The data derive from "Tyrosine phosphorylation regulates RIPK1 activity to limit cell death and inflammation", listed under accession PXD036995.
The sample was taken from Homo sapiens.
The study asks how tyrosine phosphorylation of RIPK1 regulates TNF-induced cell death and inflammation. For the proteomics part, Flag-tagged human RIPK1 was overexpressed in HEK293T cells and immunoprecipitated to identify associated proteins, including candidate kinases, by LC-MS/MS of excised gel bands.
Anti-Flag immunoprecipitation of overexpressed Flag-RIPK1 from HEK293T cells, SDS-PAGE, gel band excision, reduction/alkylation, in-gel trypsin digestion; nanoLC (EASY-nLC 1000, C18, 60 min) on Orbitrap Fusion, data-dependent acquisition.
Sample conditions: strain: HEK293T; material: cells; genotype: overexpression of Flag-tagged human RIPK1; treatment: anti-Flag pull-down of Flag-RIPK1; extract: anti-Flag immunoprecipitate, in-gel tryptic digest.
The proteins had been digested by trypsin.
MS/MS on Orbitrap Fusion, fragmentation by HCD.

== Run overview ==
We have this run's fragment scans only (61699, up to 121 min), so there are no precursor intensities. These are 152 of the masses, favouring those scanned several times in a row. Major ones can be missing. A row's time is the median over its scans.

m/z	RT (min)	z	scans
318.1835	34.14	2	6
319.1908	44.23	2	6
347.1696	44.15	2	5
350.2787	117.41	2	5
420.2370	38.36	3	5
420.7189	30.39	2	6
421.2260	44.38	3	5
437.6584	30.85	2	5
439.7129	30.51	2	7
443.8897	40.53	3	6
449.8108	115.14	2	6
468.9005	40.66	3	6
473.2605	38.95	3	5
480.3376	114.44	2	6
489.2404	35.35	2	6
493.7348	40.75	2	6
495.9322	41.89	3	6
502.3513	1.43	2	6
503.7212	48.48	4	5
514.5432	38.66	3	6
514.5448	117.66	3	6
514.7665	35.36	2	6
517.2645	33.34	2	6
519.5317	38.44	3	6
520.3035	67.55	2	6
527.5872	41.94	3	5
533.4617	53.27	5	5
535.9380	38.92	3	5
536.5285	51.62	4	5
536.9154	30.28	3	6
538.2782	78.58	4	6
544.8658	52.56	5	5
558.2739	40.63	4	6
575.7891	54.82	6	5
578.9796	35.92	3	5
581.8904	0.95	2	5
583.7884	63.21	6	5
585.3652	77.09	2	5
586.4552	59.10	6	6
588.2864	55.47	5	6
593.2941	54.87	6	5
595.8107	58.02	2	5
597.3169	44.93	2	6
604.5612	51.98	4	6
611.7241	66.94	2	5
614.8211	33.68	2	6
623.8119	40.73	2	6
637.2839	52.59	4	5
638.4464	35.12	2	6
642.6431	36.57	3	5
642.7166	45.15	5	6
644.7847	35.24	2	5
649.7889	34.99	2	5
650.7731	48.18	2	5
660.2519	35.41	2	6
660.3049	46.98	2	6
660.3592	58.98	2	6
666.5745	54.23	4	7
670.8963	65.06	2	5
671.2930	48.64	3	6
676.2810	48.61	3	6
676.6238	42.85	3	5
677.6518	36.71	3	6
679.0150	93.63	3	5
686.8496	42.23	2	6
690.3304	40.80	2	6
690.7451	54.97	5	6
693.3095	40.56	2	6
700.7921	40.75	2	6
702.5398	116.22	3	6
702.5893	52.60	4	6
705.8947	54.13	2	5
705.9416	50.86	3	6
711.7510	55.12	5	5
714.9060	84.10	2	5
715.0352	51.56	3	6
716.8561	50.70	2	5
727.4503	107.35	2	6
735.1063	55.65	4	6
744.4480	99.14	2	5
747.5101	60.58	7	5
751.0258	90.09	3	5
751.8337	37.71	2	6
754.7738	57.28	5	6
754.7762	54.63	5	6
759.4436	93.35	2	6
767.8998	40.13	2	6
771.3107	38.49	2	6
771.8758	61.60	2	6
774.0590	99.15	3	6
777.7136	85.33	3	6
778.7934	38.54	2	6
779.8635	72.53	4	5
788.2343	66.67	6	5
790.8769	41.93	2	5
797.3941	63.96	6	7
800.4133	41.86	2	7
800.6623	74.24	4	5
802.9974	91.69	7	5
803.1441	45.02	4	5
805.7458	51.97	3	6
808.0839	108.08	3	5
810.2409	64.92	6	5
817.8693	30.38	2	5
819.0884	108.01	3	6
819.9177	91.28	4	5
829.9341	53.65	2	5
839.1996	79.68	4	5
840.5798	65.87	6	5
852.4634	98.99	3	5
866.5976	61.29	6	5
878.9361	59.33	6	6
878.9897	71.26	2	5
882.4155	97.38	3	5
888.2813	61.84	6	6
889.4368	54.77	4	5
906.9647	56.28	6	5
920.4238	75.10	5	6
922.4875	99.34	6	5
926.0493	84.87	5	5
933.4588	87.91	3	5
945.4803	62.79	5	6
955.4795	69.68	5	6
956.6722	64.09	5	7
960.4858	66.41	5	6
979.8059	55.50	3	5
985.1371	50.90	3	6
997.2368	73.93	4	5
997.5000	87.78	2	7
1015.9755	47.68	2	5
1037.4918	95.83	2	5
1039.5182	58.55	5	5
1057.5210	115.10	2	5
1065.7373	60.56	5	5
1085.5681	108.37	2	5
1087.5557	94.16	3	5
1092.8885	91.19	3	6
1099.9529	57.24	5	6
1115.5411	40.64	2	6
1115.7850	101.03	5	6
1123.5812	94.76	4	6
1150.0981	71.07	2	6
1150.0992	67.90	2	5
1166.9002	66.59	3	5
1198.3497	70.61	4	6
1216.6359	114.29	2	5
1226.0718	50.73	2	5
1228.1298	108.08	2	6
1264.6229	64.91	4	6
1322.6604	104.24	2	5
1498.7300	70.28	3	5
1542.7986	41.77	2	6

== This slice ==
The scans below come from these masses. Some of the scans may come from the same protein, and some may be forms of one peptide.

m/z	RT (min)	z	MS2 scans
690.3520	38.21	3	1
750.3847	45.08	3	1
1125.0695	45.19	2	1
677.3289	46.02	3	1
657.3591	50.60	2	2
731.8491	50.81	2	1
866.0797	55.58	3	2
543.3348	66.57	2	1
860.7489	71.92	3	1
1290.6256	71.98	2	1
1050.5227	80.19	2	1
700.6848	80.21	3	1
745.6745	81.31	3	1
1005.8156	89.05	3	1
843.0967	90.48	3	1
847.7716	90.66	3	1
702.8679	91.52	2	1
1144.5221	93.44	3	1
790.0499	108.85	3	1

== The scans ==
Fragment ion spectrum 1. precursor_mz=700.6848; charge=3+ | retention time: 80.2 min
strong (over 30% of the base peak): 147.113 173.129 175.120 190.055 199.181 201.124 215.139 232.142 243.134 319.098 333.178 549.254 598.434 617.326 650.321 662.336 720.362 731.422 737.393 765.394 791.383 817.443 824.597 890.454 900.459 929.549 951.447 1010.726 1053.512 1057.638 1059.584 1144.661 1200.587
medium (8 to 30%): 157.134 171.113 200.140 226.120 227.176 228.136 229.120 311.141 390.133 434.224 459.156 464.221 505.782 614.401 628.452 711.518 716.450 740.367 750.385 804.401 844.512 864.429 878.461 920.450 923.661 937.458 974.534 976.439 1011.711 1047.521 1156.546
Possible peptides:
- QIAQPGAAYFYVELDTGEK: 0.99
Protein: CWF19-like protein 1 (CWF19L1, Q69YN2)
Labelled peaks:
| m/z | ion |
|---|---|
| 147.113 | y1 |
| 226.120 | int. PGA |
| 333.178 | y3 |
| 434.224 | y4 |
| 549.254 | y5 |
| 662.336 | y6 |
| 720.362 | b8-NH3 |
| 737.393 | b8 |
| 791.383 | y7 |
| 890.454 | y8 |
| 900.459 | b9 |
| 1047.521 | b10 |
| 1053.512 | y9 |
| 1200.587 | y10 |

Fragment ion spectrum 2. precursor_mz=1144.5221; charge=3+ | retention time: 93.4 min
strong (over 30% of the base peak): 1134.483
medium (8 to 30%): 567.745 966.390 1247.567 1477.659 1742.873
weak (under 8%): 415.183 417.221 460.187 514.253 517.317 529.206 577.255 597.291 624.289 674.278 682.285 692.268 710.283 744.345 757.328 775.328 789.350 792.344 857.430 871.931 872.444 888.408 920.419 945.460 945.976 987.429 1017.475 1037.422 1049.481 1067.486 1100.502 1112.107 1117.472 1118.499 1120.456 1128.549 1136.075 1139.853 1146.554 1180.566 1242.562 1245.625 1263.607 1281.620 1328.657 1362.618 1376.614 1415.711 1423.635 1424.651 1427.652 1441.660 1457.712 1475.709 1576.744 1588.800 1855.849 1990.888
Possible peptides:
- YSWSGEPLFLTC[Carbamidomethyl]PTSEVTELPAC[Propionamide]SQC[Carbamidomethyl]GGQR: 0.90
Protein: Programmed cell death protein 2-like (PDCD2L, Q9BRP1)
Labelled peaks:
| m/z | ion |
|---|---|
| 415.183 | int. PTSE |
| 417.221 | y4 |
| 460.187 | int. WSGE |
| 514.253 | int. PTSEV |
| 567.745 | y10^2+ |
| 577.255 | y5 |
| 624.289 | y11^2+ |
| 682.285 | a6 |
| 692.268 | b6-H2O |
| 710.283 | b6 |
| 775.328 | y7-NH3 |
| 792.344 | y7 |
| 920.419 | b8 |
| 966.390 | y8 |
| 987.429 | y18-NH3^2+ |
| 1037.422 | y9 |
| 1049.481 | b9-H2O |
| 1067.486 | b9 |
| 1134.483 | y10 |
| 1180.566 | b10 |
| 1247.567 | y11 |
| 1263.607 | b11-H2O |
| 1281.620 | b11 |
| 1376.614 | y12 |
| 1423.635 | b12-H2O |
| 1441.660 | b12 |
| 1477.659 | y13 |
| 1576.744 | y14 |
| 1855.849 | b16 |
| 1990.888 | y18 |

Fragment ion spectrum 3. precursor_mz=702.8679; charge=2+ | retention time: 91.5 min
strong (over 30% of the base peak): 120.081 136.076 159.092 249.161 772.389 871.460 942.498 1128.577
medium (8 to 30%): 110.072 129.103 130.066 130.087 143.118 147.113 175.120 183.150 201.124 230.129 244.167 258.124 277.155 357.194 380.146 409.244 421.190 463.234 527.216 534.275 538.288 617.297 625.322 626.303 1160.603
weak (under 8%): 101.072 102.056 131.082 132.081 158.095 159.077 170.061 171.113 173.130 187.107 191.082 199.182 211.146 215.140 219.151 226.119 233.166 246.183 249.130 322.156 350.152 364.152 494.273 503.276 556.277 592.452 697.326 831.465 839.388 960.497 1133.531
Possible peptides:
- LYWAVFSEYVK: 0.99
Protein: Dihydroxyacetone phosphate acyltransferase (GNPAT, O15228)
Labelled peaks:
| m/z | ion |
|---|---|
| 102.056 | imm. E |
| 120.081 | imm. F |
| 129.103 | y1-H2O |
| 130.087 | y1-NH3 |
| 136.076 | imm. Y |
| 143.118 | int. AV-CO |
| 147.113 | y1 |
| 159.092 | imm. W |
| 171.113 | int. AV |
| 230.129 | int. WA-CO |
| 246.183 | y2 |
| 249.161 | a2 |
| 258.124 | int. WA |
| 277.155 | b2 |
| 322.156 | int. YW-CO |
| 350.152 | int. YW |
| 357.194 | int. WAV |
| 364.152 | int. FSE |
| 380.146 | int. SEY |
| 409.244 | y3 |
| 421.190 | int. YWA |
| 463.234 | b3 |
| 527.216 | int. FSEY |
| 534.275 | b4 |
| 538.288 | y4 |
| 556.277 | y9-NH3^2+ |
| 625.322 | y5 |
| 772.389 | y6 |
| 871.460 | y7 |
| 942.498 | y8 |
| 1128.577 | y9 |

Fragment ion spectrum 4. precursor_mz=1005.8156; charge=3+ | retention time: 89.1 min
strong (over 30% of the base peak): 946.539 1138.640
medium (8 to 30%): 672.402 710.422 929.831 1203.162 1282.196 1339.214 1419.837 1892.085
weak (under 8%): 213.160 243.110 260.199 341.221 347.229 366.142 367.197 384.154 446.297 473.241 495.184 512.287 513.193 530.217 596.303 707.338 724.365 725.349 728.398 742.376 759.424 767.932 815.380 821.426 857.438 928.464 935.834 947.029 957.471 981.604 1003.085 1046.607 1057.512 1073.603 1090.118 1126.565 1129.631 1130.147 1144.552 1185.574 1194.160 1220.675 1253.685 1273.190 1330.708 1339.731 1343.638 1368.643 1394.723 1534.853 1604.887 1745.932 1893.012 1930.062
Possible peptides:
- HYLSQWIESQAWDSVDLDNPQENIK: 0.90
Protein: Signal transducer and activator of transcription 5B (STAT5B, P51692)
Labelled peaks:
| m/z | ion |
|---|---|
| 260.199 | y2 |
| 728.398 | y6 |
| 815.380 | b6 |
| 928.464 | b7 |
| 957.471 | y8 |
| 1057.512 | b8 |
| 1144.552 | b9 |
| 1185.574 | y10 |
| 1343.638 | b11 |
Another precursor seems to contribute: LVQNGTEPSSLPFLDPNARPLVPEVSIK (3+, m/z 1006.55): b2 213.160, b3 341.221, y3 347.229, y4 446.297, b5 512.287, b7 742.376, y9 981.604, y13 1419.837, y14 1534.853

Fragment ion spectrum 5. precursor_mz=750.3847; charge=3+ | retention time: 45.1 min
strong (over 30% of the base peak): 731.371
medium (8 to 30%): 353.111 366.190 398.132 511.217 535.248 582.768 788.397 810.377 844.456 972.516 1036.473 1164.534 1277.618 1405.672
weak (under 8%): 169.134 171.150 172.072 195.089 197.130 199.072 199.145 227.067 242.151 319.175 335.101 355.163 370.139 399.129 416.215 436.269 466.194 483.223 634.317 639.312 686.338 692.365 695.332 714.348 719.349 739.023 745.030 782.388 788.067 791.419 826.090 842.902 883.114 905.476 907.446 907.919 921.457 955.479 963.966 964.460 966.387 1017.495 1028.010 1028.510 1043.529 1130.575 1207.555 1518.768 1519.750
Possible peptides:
- VVNTDHGSPEQLQIPVTDSGR: 0.99
Protein: Splicing regulator SDE2 (SDE2, Q6IQ49)
Labelled peaks:
| m/z | ion |
|---|---|
| 169.134 | int. PV-CO |
| 171.150 | a2 |
| 195.089 | int. HG |
| 197.130 | int. PV |
| 199.145 | b2 |
| 242.151 | int. QL |
| 319.175 | y3 |
| 355.163 | int. PEQ |
| 366.190 | y7^2+ |
| 535.248 | y5 |
| 582.768 | b11^2+ |
| 634.317 | y6 |
| 639.312 | b12^2+ |
| 714.348 | y7-NH3 |
| 731.371 | y7 |
| 810.377 | b8 |
| 844.456 | y8 |
| 955.479 | y9-NH3 |
| 972.516 | y9 |
| 1036.473 | b10 |
| 1164.534 | b11 |
| 1277.618 | b12 |
| 1405.672 | b13 |
| 1518.768 | b14 |

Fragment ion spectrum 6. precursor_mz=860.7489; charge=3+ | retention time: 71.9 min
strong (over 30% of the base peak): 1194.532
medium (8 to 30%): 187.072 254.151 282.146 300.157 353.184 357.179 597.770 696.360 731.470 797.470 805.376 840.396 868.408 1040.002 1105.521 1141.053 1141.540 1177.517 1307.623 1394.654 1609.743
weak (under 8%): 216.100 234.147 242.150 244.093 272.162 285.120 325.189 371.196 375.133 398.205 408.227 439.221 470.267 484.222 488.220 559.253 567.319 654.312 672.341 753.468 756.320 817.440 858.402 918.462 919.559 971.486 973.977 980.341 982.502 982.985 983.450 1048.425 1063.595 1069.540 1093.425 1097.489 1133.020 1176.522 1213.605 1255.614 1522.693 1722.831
Possible peptides:
- EGIAMDQLLSQSLPNDGDEKYEK: 0.99
Protein: Programmed cell death protein 2-like (PDCD2L, Q9BRP1)
Labelled peaks:
| m/z | ion |
|---|---|
| 187.072 | b2 |
| 216.100 | int. SQ |
| 242.150 | int. QL |
| 244.093 | int. DQ |
| 272.162 | a3 |
| 282.146 | b3-H2O |
| 300.157 | b3 |
| 325.189 | int. LPN |
| 353.184 | b4-H2O |
| 357.179 | int. DQL |
| 371.196 | b4 |
| 375.133 | int. MDQ |
| 439.221 | y3 |
| 470.267 | int. DQLL |
| 484.222 | b5-H2O |
| 488.220 | int. MDQL |
| 567.319 | y4 |
| 597.770 | y10^2+ |
| 654.312 | y11^2+ |
| 696.360 | y5 |
| 805.376 | y14^2+ |
| 840.396 | b8-H2O |
| 858.402 | b8 |
| 868.408 | y7 |
| 918.462 | y16^2+ |
| 971.486 | b9 |
| 973.977 | y17-NH3^2+ |
| 982.502 | y17^2+ |
| 983.450 | y8 |
| 1040.002 | y18^2+ |
| 1097.489 | y9 |
| 1105.521 | y19^2+ |
| 1141.053 | y20^2+ |
| 1176.522 | y10-H2O |
| 1177.517 | y10-NH3 |
| 1194.532 | y10 |
| 1255.614 | b12-H2O |
| 1307.623 | y11 |
| 1394.654 | y12 |
| 1522.693 | y13 |
| 1609.743 | y14 |
| 1722.831 | y15 |

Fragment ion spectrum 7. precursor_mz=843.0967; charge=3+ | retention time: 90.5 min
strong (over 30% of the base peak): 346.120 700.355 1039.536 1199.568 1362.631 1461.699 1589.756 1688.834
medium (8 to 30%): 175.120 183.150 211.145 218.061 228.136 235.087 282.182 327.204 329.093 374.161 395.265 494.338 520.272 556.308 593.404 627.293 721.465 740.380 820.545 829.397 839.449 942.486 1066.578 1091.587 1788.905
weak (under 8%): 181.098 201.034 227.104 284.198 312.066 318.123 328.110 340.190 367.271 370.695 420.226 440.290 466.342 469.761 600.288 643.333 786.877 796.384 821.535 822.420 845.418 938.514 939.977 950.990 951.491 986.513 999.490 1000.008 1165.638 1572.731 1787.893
Possible peptides:
- C[Carbamidomethyl]GQPLALVVQVYC[Carbamidomethyl]PLEGSPFHR: 0.99
Protein: Programmed cell death protein 2-like (PDCD2L, Q9BRP1)
Labelled peaks:
| m/z | ion |
|---|---|
| 175.120 | y1 |
| 183.150 | int. PL-CO |
| 211.145 | int. PL |
| 218.061 | b2 |
| 228.136 | int. VQ |
| 282.182 | int. PLA |
| 284.198 | int. ALV |
| 318.123 | a3 |
| 327.204 | int. VVQ |
| 328.110 | b3-H2O |
| 329.093 | b3-NH3 |
| 340.190 | int. PLE |
| 346.120 | b3 |
| 395.265 | int. PLAL |
| 440.290 | int. LVVQ |
| 494.338 | int. PLALV |
| 520.272 | y9^2+ |
| 556.308 | y4 |
| 593.404 | int. PLALVV |
| 600.288 | y10^2+ |
| 627.293 | b6 |
| 643.333 | y5 |
| 700.355 | y6 |
| 740.380 | b7 |
| 786.877 | y13-NH3^2+ |
| 822.420 | b8-NH3 |
| 829.397 | y7 |
| 839.449 | b8 |
| 938.514 | b9 |
| 942.486 | y8 |
| 950.990 | y16^2+ |
| 951.491 | y16^2+ iso1 |
| 986.513 | y17^2+ |
| 1039.536 | y9 |
| 1066.578 | b10 |
| 1091.587 | y19^2+ |
| 1165.638 | b11 |
| 1199.568 | y10 |
| 1362.631 | y11 |
| 1461.699 | y12 |
| 1572.731 | y13-NH3 |
| 1589.756 | y13 |
| 1688.834 | y14 |
| 1787.893 | y15 |
| 1788.905 | y15 iso1 |

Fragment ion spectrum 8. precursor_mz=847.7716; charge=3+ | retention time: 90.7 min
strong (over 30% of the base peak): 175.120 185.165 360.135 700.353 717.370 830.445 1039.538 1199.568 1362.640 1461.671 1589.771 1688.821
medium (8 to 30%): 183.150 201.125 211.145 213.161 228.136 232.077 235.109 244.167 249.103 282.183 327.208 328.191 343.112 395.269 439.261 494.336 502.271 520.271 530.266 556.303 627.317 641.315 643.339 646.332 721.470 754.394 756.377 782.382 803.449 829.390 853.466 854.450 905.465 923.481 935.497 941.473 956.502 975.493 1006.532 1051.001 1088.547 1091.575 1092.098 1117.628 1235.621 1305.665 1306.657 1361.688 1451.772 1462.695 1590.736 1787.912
Against scan 7, this peptide measures about 14.02 Da heavier. Shared peaks include scan 7's y9^2+, y10, y11, y12, y13, y14, y15 and y19^2+. Moved by the same mass: scan 7's b3 to 360.135, b6 to 641.315, b7 to 754.394, b8 to 853.466.
Possible peptides:
- C[Propionamide]GQPLALVVQVYC[Carbamidomethyl]PLEGSPFHR: 0.75
- something unlisted: 0.25
Protein: Programmed cell death protein 2-like (PDCD2L, Q9BRP1), if the peptide is right
Labelled peaks:
| m/z | ion |
|---|---|
| 175.120 | y1 |
| 183.150 | int. PL-CO |
| 185.165 | int. LV-CO |
| 211.145 | int. PL |
| 213.161 | int. LV |
| 228.136 | int. VQ |
| 232.077 | b2 |
| 282.183 | int. PLA |
| 343.112 | b3-NH3 |
| 360.135 | b3 |
| 395.269 | int. PLAL |
| 494.336 | int. PLALV |
| 520.271 | y9^2+ |
| 556.303 | y4 |
| 641.315 | b6 |
| 643.339 | y5 |
| 700.353 | y6 |
| 754.394 | b7 |
| 829.390 | y7 |
| 853.466 | b8 |
| 935.497 | b9-NH3 |
| 1039.538 | y9 |
| 1091.575 | y19^2+ |
| 1199.568 | y10 |
| 1362.640 | y11 |
| 1461.671 | y12 |
| 1589.771 | y13 |
| 1688.821 | y14 |
| 1787.912 | y15 |

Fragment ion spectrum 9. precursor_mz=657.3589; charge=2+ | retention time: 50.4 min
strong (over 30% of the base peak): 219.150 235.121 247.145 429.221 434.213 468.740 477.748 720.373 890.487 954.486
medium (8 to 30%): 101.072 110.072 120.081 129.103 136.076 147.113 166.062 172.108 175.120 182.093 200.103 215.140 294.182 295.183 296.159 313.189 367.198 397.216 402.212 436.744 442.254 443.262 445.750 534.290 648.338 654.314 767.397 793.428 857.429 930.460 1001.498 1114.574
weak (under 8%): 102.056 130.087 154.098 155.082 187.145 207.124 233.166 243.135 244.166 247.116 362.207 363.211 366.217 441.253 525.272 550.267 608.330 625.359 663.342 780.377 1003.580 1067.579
Possible peptides:
- VFIPHGLIM[Oxidation]DR: 0.99
Protein: Hypoxanthine-guanine phosphoribosyltransferase (HPRT1, P00492)
Labelled peaks:
| m/z | ion |
|---|---|
| 110.072 | imm. H |
| 120.081 | imm. F |
| 175.120 | y1 |
| 207.124 | int. PH-CO |
| 219.150 | a2 |
| 235.121 | int. PH |
| 247.145 | b2 |
| 429.221 | y7^2+ |
| 445.750 | y8-CH4SO^2+ |
| 468.740 | y8-H2O^2+ |
| 477.748 | y8^2+ |
| 534.290 | y9^2+ |
| 550.267 | y4 |
| 625.359 | p-CH4SO^2+ |
| 720.373 | y6 |
| 857.429 | y7 |
| 890.487 | y8-CH4SO |
| 954.486 | y8 |
| 1003.580 | y9-CH4SO |
| 1067.579 | y9 |
Another precursor seems to contribute: QALAYLEQSYK (2+, m/z 657.34): y1 147.113, b2 200.103, b3 313.189, y4 525.272, y5 654.314, y6 767.397, y7 930.460, y8 1001.498

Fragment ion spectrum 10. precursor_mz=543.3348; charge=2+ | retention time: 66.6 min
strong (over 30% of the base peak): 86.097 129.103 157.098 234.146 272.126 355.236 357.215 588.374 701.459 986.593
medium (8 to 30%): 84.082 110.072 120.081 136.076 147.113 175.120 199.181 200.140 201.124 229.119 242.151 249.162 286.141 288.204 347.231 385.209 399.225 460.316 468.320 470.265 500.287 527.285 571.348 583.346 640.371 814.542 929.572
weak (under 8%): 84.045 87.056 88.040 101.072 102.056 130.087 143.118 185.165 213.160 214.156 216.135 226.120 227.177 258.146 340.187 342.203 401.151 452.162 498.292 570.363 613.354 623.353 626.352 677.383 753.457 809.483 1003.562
Possible peptides:
- VGDIIQIISK: 0.99
Protein: Peripheral plasma membrane protein CASK (CASK, O14936)
Labelled peaks:
| m/z | ion |
|---|---|
| 84.045 | imm. Q-NH3 |
| 84.082 | imm. K-NH3 |
| 86.097 | imm. L/I |
| 88.040 | imm. D |
| 101.072 | imm. Q |
| 129.103 | a2 |
| 130.087 | y1-NH3 |
| 147.113 | y1 |
| 157.098 | b2 |
| 199.181 | int. II-CO |
| 201.124 | int. IS |
| 214.156 | int. IQ-CO |
| 216.135 | y2-H2O |
| 227.177 | int. II |
| 229.119 | int. DI |
| 234.146 | y2 |
| 242.151 | int. IQ |
| 272.126 | b3 |
| 286.141 | int. GDI |
| 342.203 | int. DII |
| 347.231 | y3 |
| 355.236 | int. IIQ |
| 357.215 | a4 |
| 385.209 | b4 |
| 399.225 | int. GDII |
| 460.316 | y4 |
| 468.320 | int. IIQI |
| 470.265 | int. DIIQ |
| 498.292 | b5 |
| 570.363 | y5-H2O |
| 571.348 | y5-NH3 |
| 588.374 | y5 |
| 626.352 | b6 |
| 701.459 | y6 |
| 814.542 | y7 |
| 929.572 | y8 |
| 986.593 | y9 |

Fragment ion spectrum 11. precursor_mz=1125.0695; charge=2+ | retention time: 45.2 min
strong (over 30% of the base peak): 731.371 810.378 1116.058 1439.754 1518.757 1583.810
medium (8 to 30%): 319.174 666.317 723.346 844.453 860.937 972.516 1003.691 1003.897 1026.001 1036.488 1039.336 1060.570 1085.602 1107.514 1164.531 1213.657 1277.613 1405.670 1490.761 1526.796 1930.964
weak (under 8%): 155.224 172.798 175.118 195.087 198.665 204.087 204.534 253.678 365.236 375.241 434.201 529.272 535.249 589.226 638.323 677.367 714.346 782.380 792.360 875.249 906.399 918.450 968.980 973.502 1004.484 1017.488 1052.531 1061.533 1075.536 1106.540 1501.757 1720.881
Same neutral mass as scan 5, in a different charge state and at about the same time. Recurring here: that scan's b12, b13, b14, y3, y5, y7, y8 and y9.
Possible peptides:
- VVNTDHGSPEQLQIPVTDSGR: 0.99
Protein: Splicing regulator SDE2 (SDE2, Q6IQ49)
Labelled peaks:
| m/z | ion |
|---|---|
| 175.118 | y1 |
| 195.087 | int. HG |
| 319.174 | y3 |
| 434.201 | y4 |
| 529.272 | b5 |
| 535.249 | y5 |
| 638.323 | a6 |
| 666.317 | b6 |
| 714.346 | y7-NH3 |
| 723.346 | b7 |
| 731.371 | y7 |
| 782.380 | a8 |
| 792.360 | b8-H2O |
| 810.378 | b8 |
| 844.453 | y8 |
| 860.937 | y16^2+ |
| 918.450 | y17^2+ |
| 968.980 | y18^2+ |
| 972.516 | y9 |
| 1017.488 | y19-NH3^2+ |
| 1026.001 | y19^2+ |
| 1036.488 | b10 |
| 1075.536 | y20^2+ |
| 1085.602 | y10 |
| 1116.058 | p-H2O^2+ |
| 1164.531 | b11 |
| 1213.657 | y11 |
| 1277.613 | b12 |
| 1405.670 | b13 |
| 1439.754 | y13 |
| 1490.761 | a14 |
| 1518.757 | b14 |
| 1526.796 | y14 |
| 1583.810 | y15 |
| 1720.881 | y16 |
| 1930.964 | b18 |

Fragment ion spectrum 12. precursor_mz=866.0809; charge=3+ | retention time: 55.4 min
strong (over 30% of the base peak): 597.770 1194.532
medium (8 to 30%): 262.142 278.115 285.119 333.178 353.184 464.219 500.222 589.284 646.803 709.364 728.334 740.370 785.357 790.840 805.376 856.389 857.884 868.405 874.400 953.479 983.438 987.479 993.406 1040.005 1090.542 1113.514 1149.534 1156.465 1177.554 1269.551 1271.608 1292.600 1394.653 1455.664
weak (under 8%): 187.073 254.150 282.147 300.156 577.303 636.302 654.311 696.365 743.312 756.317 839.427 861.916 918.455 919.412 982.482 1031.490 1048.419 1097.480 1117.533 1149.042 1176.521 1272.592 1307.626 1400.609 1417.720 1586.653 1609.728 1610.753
Compared with scan 6, this peptide measures about 16.00 Da heavier. Shared peaks include that scan's y11, y11^2+, y12, y14, y14^2+, y16^2+, y17^2+ and y18^2+. Moved by the same mass, divided by the ion's charge: scan 6's b8 to 874.400, b9 to 987.479, y19^2+ to 1113.514, y20^2+ to 1149.042.
Possible peptides:
- EGIAM[Oxidation]DQLLSQSLPNDGDEKYEK: 0.99
Protein: Programmed cell death protein 2-like (PDCD2L, Q9BRP1)
Labelled peaks:
| m/z | ion |
|---|---|
| 187.073 | b2 |
| 282.147 | b3-H2O |
| 300.156 | b3 |
| 353.184 | b4-H2O |
| 500.222 | b5-H2O |
| 597.770 | y10^2+ |
| 654.311 | y11^2+ |
| 696.365 | y5 |
| 743.312 | b7-H2O |
| 805.376 | y14^2+ |
| 856.389 | b8-H2O |
| 861.916 | y15^2+ |
| 868.405 | y7 |
| 874.400 | b8 |
| 918.455 | y16^2+ |
| 982.482 | y17^2+ |
| 983.438 | y8 |
| 987.479 | b9 |
| 1031.490 | y18-NH3^2+ |
| 1040.005 | y18^2+ |
| 1097.480 | y9 |
| 1113.514 | y19^2+ |
| 1149.042 | y20^2+ |
| 1149.534 | y20^2+ iso1 |
| 1176.521 | y10-H2O |
| 1194.532 | y10 |
| 1271.608 | b12-H2O |
| 1272.592 | b12-NH3 |
| 1307.626 | y11 |
| 1394.653 | y12 |
| 1609.728 | y14 |

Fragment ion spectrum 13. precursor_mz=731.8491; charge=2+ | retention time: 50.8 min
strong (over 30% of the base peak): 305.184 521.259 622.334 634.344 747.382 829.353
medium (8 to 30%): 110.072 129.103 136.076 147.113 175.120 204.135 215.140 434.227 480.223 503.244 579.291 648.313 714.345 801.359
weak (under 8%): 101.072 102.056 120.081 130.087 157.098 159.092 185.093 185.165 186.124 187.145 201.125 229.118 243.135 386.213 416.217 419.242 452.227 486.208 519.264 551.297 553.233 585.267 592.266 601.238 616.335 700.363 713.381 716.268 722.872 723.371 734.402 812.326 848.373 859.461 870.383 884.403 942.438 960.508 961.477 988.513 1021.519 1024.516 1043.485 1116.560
Possible peptides:
- DLNHVC[Trioxidation]VISETGK: 0.90
Protein: Hypoxanthine-guanine phosphoribosyltransferase (HPRT1, P00492)
Labelled peaks:
| m/z | ion |
|---|---|
| 102.056 | imm. E |
| 110.072 | imm. H |
| 129.103 | y1-H2O |
| 130.087 | y1-NH3 |
| 147.113 | y1 |
| 186.124 | y2-H2O |
| 201.125 | a2 |
| 204.135 | y2 |
| 229.118 | b2 |
| 305.184 | y3 |
| 416.217 | y4-H2O |
| 434.227 | y4 |
| 452.227 | a4 |
| 480.223 | b4 |
| 503.244 | y5-H2O |
| 521.259 | y5 |
| 551.297 | a5 |
| 579.291 | b5 |
| 616.335 | y6-H2O |
| 634.344 | y6 |
| 801.359 | a7 |
| 812.326 | b7-NH3 |
| 829.353 | b7 |
| 884.403 | y8 |
| 942.438 | b8 |

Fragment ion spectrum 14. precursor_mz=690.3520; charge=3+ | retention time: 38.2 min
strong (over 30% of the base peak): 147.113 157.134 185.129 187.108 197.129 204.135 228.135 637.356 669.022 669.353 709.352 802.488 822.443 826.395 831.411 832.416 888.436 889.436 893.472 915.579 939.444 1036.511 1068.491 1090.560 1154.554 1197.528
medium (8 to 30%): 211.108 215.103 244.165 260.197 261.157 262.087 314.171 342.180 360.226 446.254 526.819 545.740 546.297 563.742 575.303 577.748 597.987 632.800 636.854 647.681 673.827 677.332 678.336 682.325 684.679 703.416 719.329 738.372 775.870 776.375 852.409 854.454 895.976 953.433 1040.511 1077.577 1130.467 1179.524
Possible peptides:
- DVM[Oxidation]KEM[Oxidation]GGHHIVALC[Carbamidomethyl]VLK: 0.99
Protein: Hypoxanthine-guanine phosphoribosyltransferase (HPRT1, P00492)
Labelled peaks:
| m/z | ion |
|---|---|
| 147.113 | y1 |
| 187.108 | a2 |
| 215.103 | b2 |
| 260.197 | y2 |
| 526.819 | y9^2+ |
| 577.748 | b10^2+ |
| 669.022 | p-CH4SO^3+ |
| 669.353 | p-CH4SO^3+ iso1 |
| 684.679 | p-NH3^3+ |
| 703.416 | y6 |
| 719.329 | b13^2+ |
| 775.870 | b14^2+ |
| 776.375 | b14^2+ iso1 |
| 802.488 | y7 |
| 854.454 | y15^2+ |
| 915.579 | y8 |
Another precursor seems to contribute: ALEESNYELEGK (2+, m/z 691.33): b2 185.129, y2 204.135, b3 314.171, y5 575.303, y6 738.372, y7 852.409, y8 939.444, y9 1068.491, y10 1197.528

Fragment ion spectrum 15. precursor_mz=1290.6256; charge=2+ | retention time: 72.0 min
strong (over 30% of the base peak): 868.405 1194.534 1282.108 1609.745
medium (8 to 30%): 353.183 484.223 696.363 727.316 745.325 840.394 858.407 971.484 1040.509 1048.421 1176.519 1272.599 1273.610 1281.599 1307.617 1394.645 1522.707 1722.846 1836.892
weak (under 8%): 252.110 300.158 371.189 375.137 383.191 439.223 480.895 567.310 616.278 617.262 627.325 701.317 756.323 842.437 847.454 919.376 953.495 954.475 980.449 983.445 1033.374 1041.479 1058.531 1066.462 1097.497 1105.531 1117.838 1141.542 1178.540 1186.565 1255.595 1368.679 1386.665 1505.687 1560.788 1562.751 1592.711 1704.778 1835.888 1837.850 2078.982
Same neutral mass as scan 6, at another charge and at about the same time. Shared peaks include scan 6's y8, y10, y11, y12, y13, y14, y15 and y19^2+.
Possible peptides:
- EGIAMDQLLSQSLPNDGDEKYEK: 0.99
Protein: Programmed cell death protein 2-like (PDCD2L, Q9BRP1)
Labelled peaks:
| m/z | ion |
|---|---|
| 300.158 | b3 |
| 353.183 | b4-H2O |
| 371.189 | b4 |
| 375.137 | int. MDQ |
| 439.223 | y3 |
| 484.223 | b5-H2O |
| 567.310 | y4 |
| 617.262 | b6 |
| 696.363 | y5 |
| 727.316 | b7-H2O |
| 745.325 | b7 |
| 840.394 | b8-H2O |
| 858.407 | b8 |
| 868.405 | y7 |
| 953.495 | b9-H2O |
| 954.475 | b9-NH3 |
| 971.484 | b9 |
| 983.445 | y8 |
| 1040.509 | b10-H2O |
| 1041.479 | b10-NH3 |
| 1058.531 | b10 |
| 1105.531 | y19^2+ |
| 1176.519 | y10-H2O |
| 1186.565 | b11 |
| 1194.534 | y10 |
| 1255.595 | b12-H2O |
| 1273.610 | b12 |
| 1281.599 | p-H2O^2+ |
| 1282.108 | p-NH3^2+ |
| 1307.617 | y11 |
| 1368.679 | b13-H2O |
| 1394.645 | y12 |
| 1505.687 | y13-NH3 |
| 1522.707 | y13 |
| 1592.711 | y14-NH3 |
| 1609.745 | y14 |
| 1704.778 | y15-H2O |
| 1722.846 | y15 |
| 1835.888 | y16 |
| 1836.892 | y16 iso1 |
| 2078.982 | y18 |

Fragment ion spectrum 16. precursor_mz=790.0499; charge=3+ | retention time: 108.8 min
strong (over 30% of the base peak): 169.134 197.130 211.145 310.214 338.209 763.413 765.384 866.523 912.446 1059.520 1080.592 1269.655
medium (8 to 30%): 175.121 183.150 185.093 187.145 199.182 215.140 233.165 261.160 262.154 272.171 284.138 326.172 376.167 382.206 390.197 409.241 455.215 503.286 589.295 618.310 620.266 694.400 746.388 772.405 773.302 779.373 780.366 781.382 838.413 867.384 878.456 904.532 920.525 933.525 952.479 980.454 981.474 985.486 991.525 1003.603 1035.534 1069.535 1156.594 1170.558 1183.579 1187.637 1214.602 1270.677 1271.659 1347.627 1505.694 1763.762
Possible peptides:
- [Gln->pyro-Glu]-QILAPVEESAC[Carbamidomethyl]QFFFDLNEK: 0.99
Protein: CWF19-like protein 1 (CWF19L1, Q69YN2)
Labelled peaks:
| m/z | ion |
|---|---|
| 197.130 | a2 |
| 310.214 | a3 |
| 326.172 | int. PVE |
| 338.209 | b3 |
| 390.197 | y3 |
| 409.241 | b4 |
| 455.215 | int. PVEE |
| 503.286 | y4 |
| 618.310 | y5 |
| 765.384 | y6 |
| 912.446 | y7 |
| 980.454 | y16^2+ |
| 1059.520 | y8 |
| 1170.558 | y9-NH3 |
| 1347.627 | y10 |
| 1505.694 | y12 |
| 1763.762 | y14 |

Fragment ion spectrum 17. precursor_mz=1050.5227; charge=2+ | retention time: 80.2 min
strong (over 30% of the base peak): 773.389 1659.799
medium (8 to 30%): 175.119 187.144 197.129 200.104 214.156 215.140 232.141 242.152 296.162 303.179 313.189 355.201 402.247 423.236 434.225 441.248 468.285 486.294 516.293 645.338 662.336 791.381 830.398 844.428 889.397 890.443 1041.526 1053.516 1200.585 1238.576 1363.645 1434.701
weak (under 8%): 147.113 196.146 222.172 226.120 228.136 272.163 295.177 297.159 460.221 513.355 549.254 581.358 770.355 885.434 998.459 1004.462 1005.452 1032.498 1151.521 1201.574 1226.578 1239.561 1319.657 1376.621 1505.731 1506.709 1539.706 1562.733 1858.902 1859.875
Same neutral mass as scan 1, at another charge and at about the same time. Shared peaks include scan 1's y1, y4, y5, y6, y7, y8, y9 and y10.
Possible peptides:
- QIAQPGAAYFYVELDTGEK: 0.98
Protein: CWF19-like protein 1 (CWF19L1, Q69YN2)
Labelled peaks:
| m/z | ion |
|---|---|
| 147.113 | y1 |
| 200.104 | int. AQ |
| 214.156 | a2 |
| 226.120 | int. QP |
| 242.152 | b2 |
| 295.177 | b3-H2O |
| 296.162 | b3-NH3 |
| 297.159 | int. AQP |
| 313.189 | b3 |
| 423.236 | b4-H2O |
| 434.225 | y4 |
| 441.248 | b4 |
| 460.221 | int. PGAAY |
| 549.254 | y5 |
| 662.336 | y6 |
| 791.381 | y7 |
| 830.398 | y15^2+ |
| 885.434 | y16-H2O^2+ |
| 890.443 | y8 |
| 1041.526 | p-H2O^2+ |
| 1053.516 | y9 |
| 1200.585 | y10 |
| 1363.645 | y11 |
| 1434.701 | y12 |
| 1505.731 | y13 |
| 1562.733 | y14 |
| 1659.799 | y15 |
| 1858.902 | y17 |

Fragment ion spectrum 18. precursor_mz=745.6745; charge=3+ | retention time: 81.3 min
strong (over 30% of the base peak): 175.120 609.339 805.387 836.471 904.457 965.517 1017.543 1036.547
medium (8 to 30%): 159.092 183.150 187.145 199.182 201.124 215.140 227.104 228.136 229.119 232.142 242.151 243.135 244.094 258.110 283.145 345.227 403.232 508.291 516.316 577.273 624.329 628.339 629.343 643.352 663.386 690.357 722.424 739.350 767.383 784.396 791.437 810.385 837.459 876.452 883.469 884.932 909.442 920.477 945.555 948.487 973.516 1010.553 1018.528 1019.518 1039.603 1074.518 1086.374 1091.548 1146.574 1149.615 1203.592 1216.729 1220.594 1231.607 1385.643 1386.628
Possible peptides:
- YFQDADGC[Carbamidomethyl]ELAENITYLGR: 0.99
Protein: CWF19-like protein 1 (CWF19L1, Q69YN2)
Labelled peaks:
| m/z | ion |
|---|---|
| 175.120 | y1 |
| 232.142 | y2 |
| 244.094 | int. ADG |
| 283.145 | a2 |
| 345.227 | y3 |
| 508.291 | y4 |
| 609.339 | y5 |
| 722.424 | y6 |
| 836.471 | y7 |
| 948.487 | y8-NH3 |
| 965.517 | y8 |
| 1018.528 | y9-H2O |
| 1019.518 | y9-NH3 |
| 1036.547 | y9 |

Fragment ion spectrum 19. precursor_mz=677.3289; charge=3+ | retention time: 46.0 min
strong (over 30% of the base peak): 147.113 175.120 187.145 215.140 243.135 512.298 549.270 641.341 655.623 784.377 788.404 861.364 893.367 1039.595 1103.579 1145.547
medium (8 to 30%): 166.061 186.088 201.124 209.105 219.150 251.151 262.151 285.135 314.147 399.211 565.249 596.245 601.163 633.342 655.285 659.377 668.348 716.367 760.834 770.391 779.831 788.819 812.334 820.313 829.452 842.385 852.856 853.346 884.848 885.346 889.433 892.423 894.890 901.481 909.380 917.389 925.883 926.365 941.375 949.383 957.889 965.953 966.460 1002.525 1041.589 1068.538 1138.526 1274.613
Possible peptides:
- VFDEHKEEDLFELSHR: 0.99
Protein: Protein diaphanous homolog 3 (DIAPH3, Q9NSV4)
Labelled peaks:
| m/z | ion |
|---|---|
| 175.120 | y1 |
| 219.150 | a2 |
| 399.211 | y3 |
| 512.298 | y4 |
| 565.249 | b9^2+ |
| 641.341 | y5 |
| 770.391 | y12^2+ |
| 788.404 | y6 |
| 892.423 | y14^2+ |
| 901.481 | y7 |
| 965.953 | y15^2+ |
| 966.460 | y15^2+ iso1 |
| 1145.547 | y9 |
| 1274.613 | y10 |

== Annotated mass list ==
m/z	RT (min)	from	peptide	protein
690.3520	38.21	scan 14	DVM[Oxidation]KEM[Oxidation]GGHHIVALC[Carbamidomethyl]VLK	HPRT1
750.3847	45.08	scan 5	VVNTDHGSPEQLQIPVTDSGR	SDE2
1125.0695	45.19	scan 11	VVNTDHGSPEQLQIPVTDSGR	SDE2
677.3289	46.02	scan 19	VFDEHKEEDLFELSHR	DIAPH3
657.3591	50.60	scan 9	VFIPHGLIM[Oxidation]DR	HPRT1
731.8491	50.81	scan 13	DLNHVC[Trioxidation]VISETGK	HPRT1
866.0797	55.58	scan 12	EGIAM[Oxidation]DQLLSQSLPNDGDEKYEK	PDCD2L
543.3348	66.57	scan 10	VGDIIQIISK	CASK
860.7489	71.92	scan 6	EGIAMDQLLSQSLPNDGDEKYEK	PDCD2L
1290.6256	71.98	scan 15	EGIAMDQLLSQSLPNDGDEKYEK	PDCD2L
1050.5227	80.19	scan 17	QIAQPGAAYFYVELDTGEK	CWF19L1
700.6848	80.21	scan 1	QIAQPGAAYFYVELDTGEK	CWF19L1
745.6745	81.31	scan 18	YFQDADGC[Carbamidomethyl]ELAENITYLGR	CWF19L1
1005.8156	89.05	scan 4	HYLSQWIESQAWDSVDLDNPQENIK	STAT5B
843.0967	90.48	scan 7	C[Carbamidomethyl]GQPLALVVQVYC[Carbamidomethyl]PLEGSPFHR	PDCD2L
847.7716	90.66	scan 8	C[Propionamide]GQPLALVVQVYC[Carbamidomethyl]PLEGSPFHR (uncertain)	PDCD2L, if the peptide is right
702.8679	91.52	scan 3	LYWAVFSEYVK	GNPAT
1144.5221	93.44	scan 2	YSWSGEPLFLTC[Carbamidomethyl]PTSEVTELPAC[Propionamide]SQC[Carbamidomethyl]GGQR	PDCD2L
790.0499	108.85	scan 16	[Gln->pyro-Glu]-QILAPVEESAC[Carbamidomethyl]QFFFDLNEK	CWF19L1

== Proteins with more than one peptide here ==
- Scans 1, 16, 17 and 18: 3 peptides of CWF19-like protein 1 (CWF19L1, Q69YN2). These scans cover residues 80-98, 278-297 and 458-476 of its 538 residues.
- Scans 2, 6, 7, 12 and 15: 3 peptides of Programmed cell death protein 2-like (PDCD2L, Q9BRP1). These scans cover residues 52-73, 218-240 and 267-296 of its 358 residues. Scan 8 may belong here too.
- Scans 9, 13 and 14: 3 peptides of Hypoxanthine-guanine phosphoribosyltransferase (HPRT1, P00492). These scans cover residues 35-45, 52-69 and 201-213 of its 218 residues.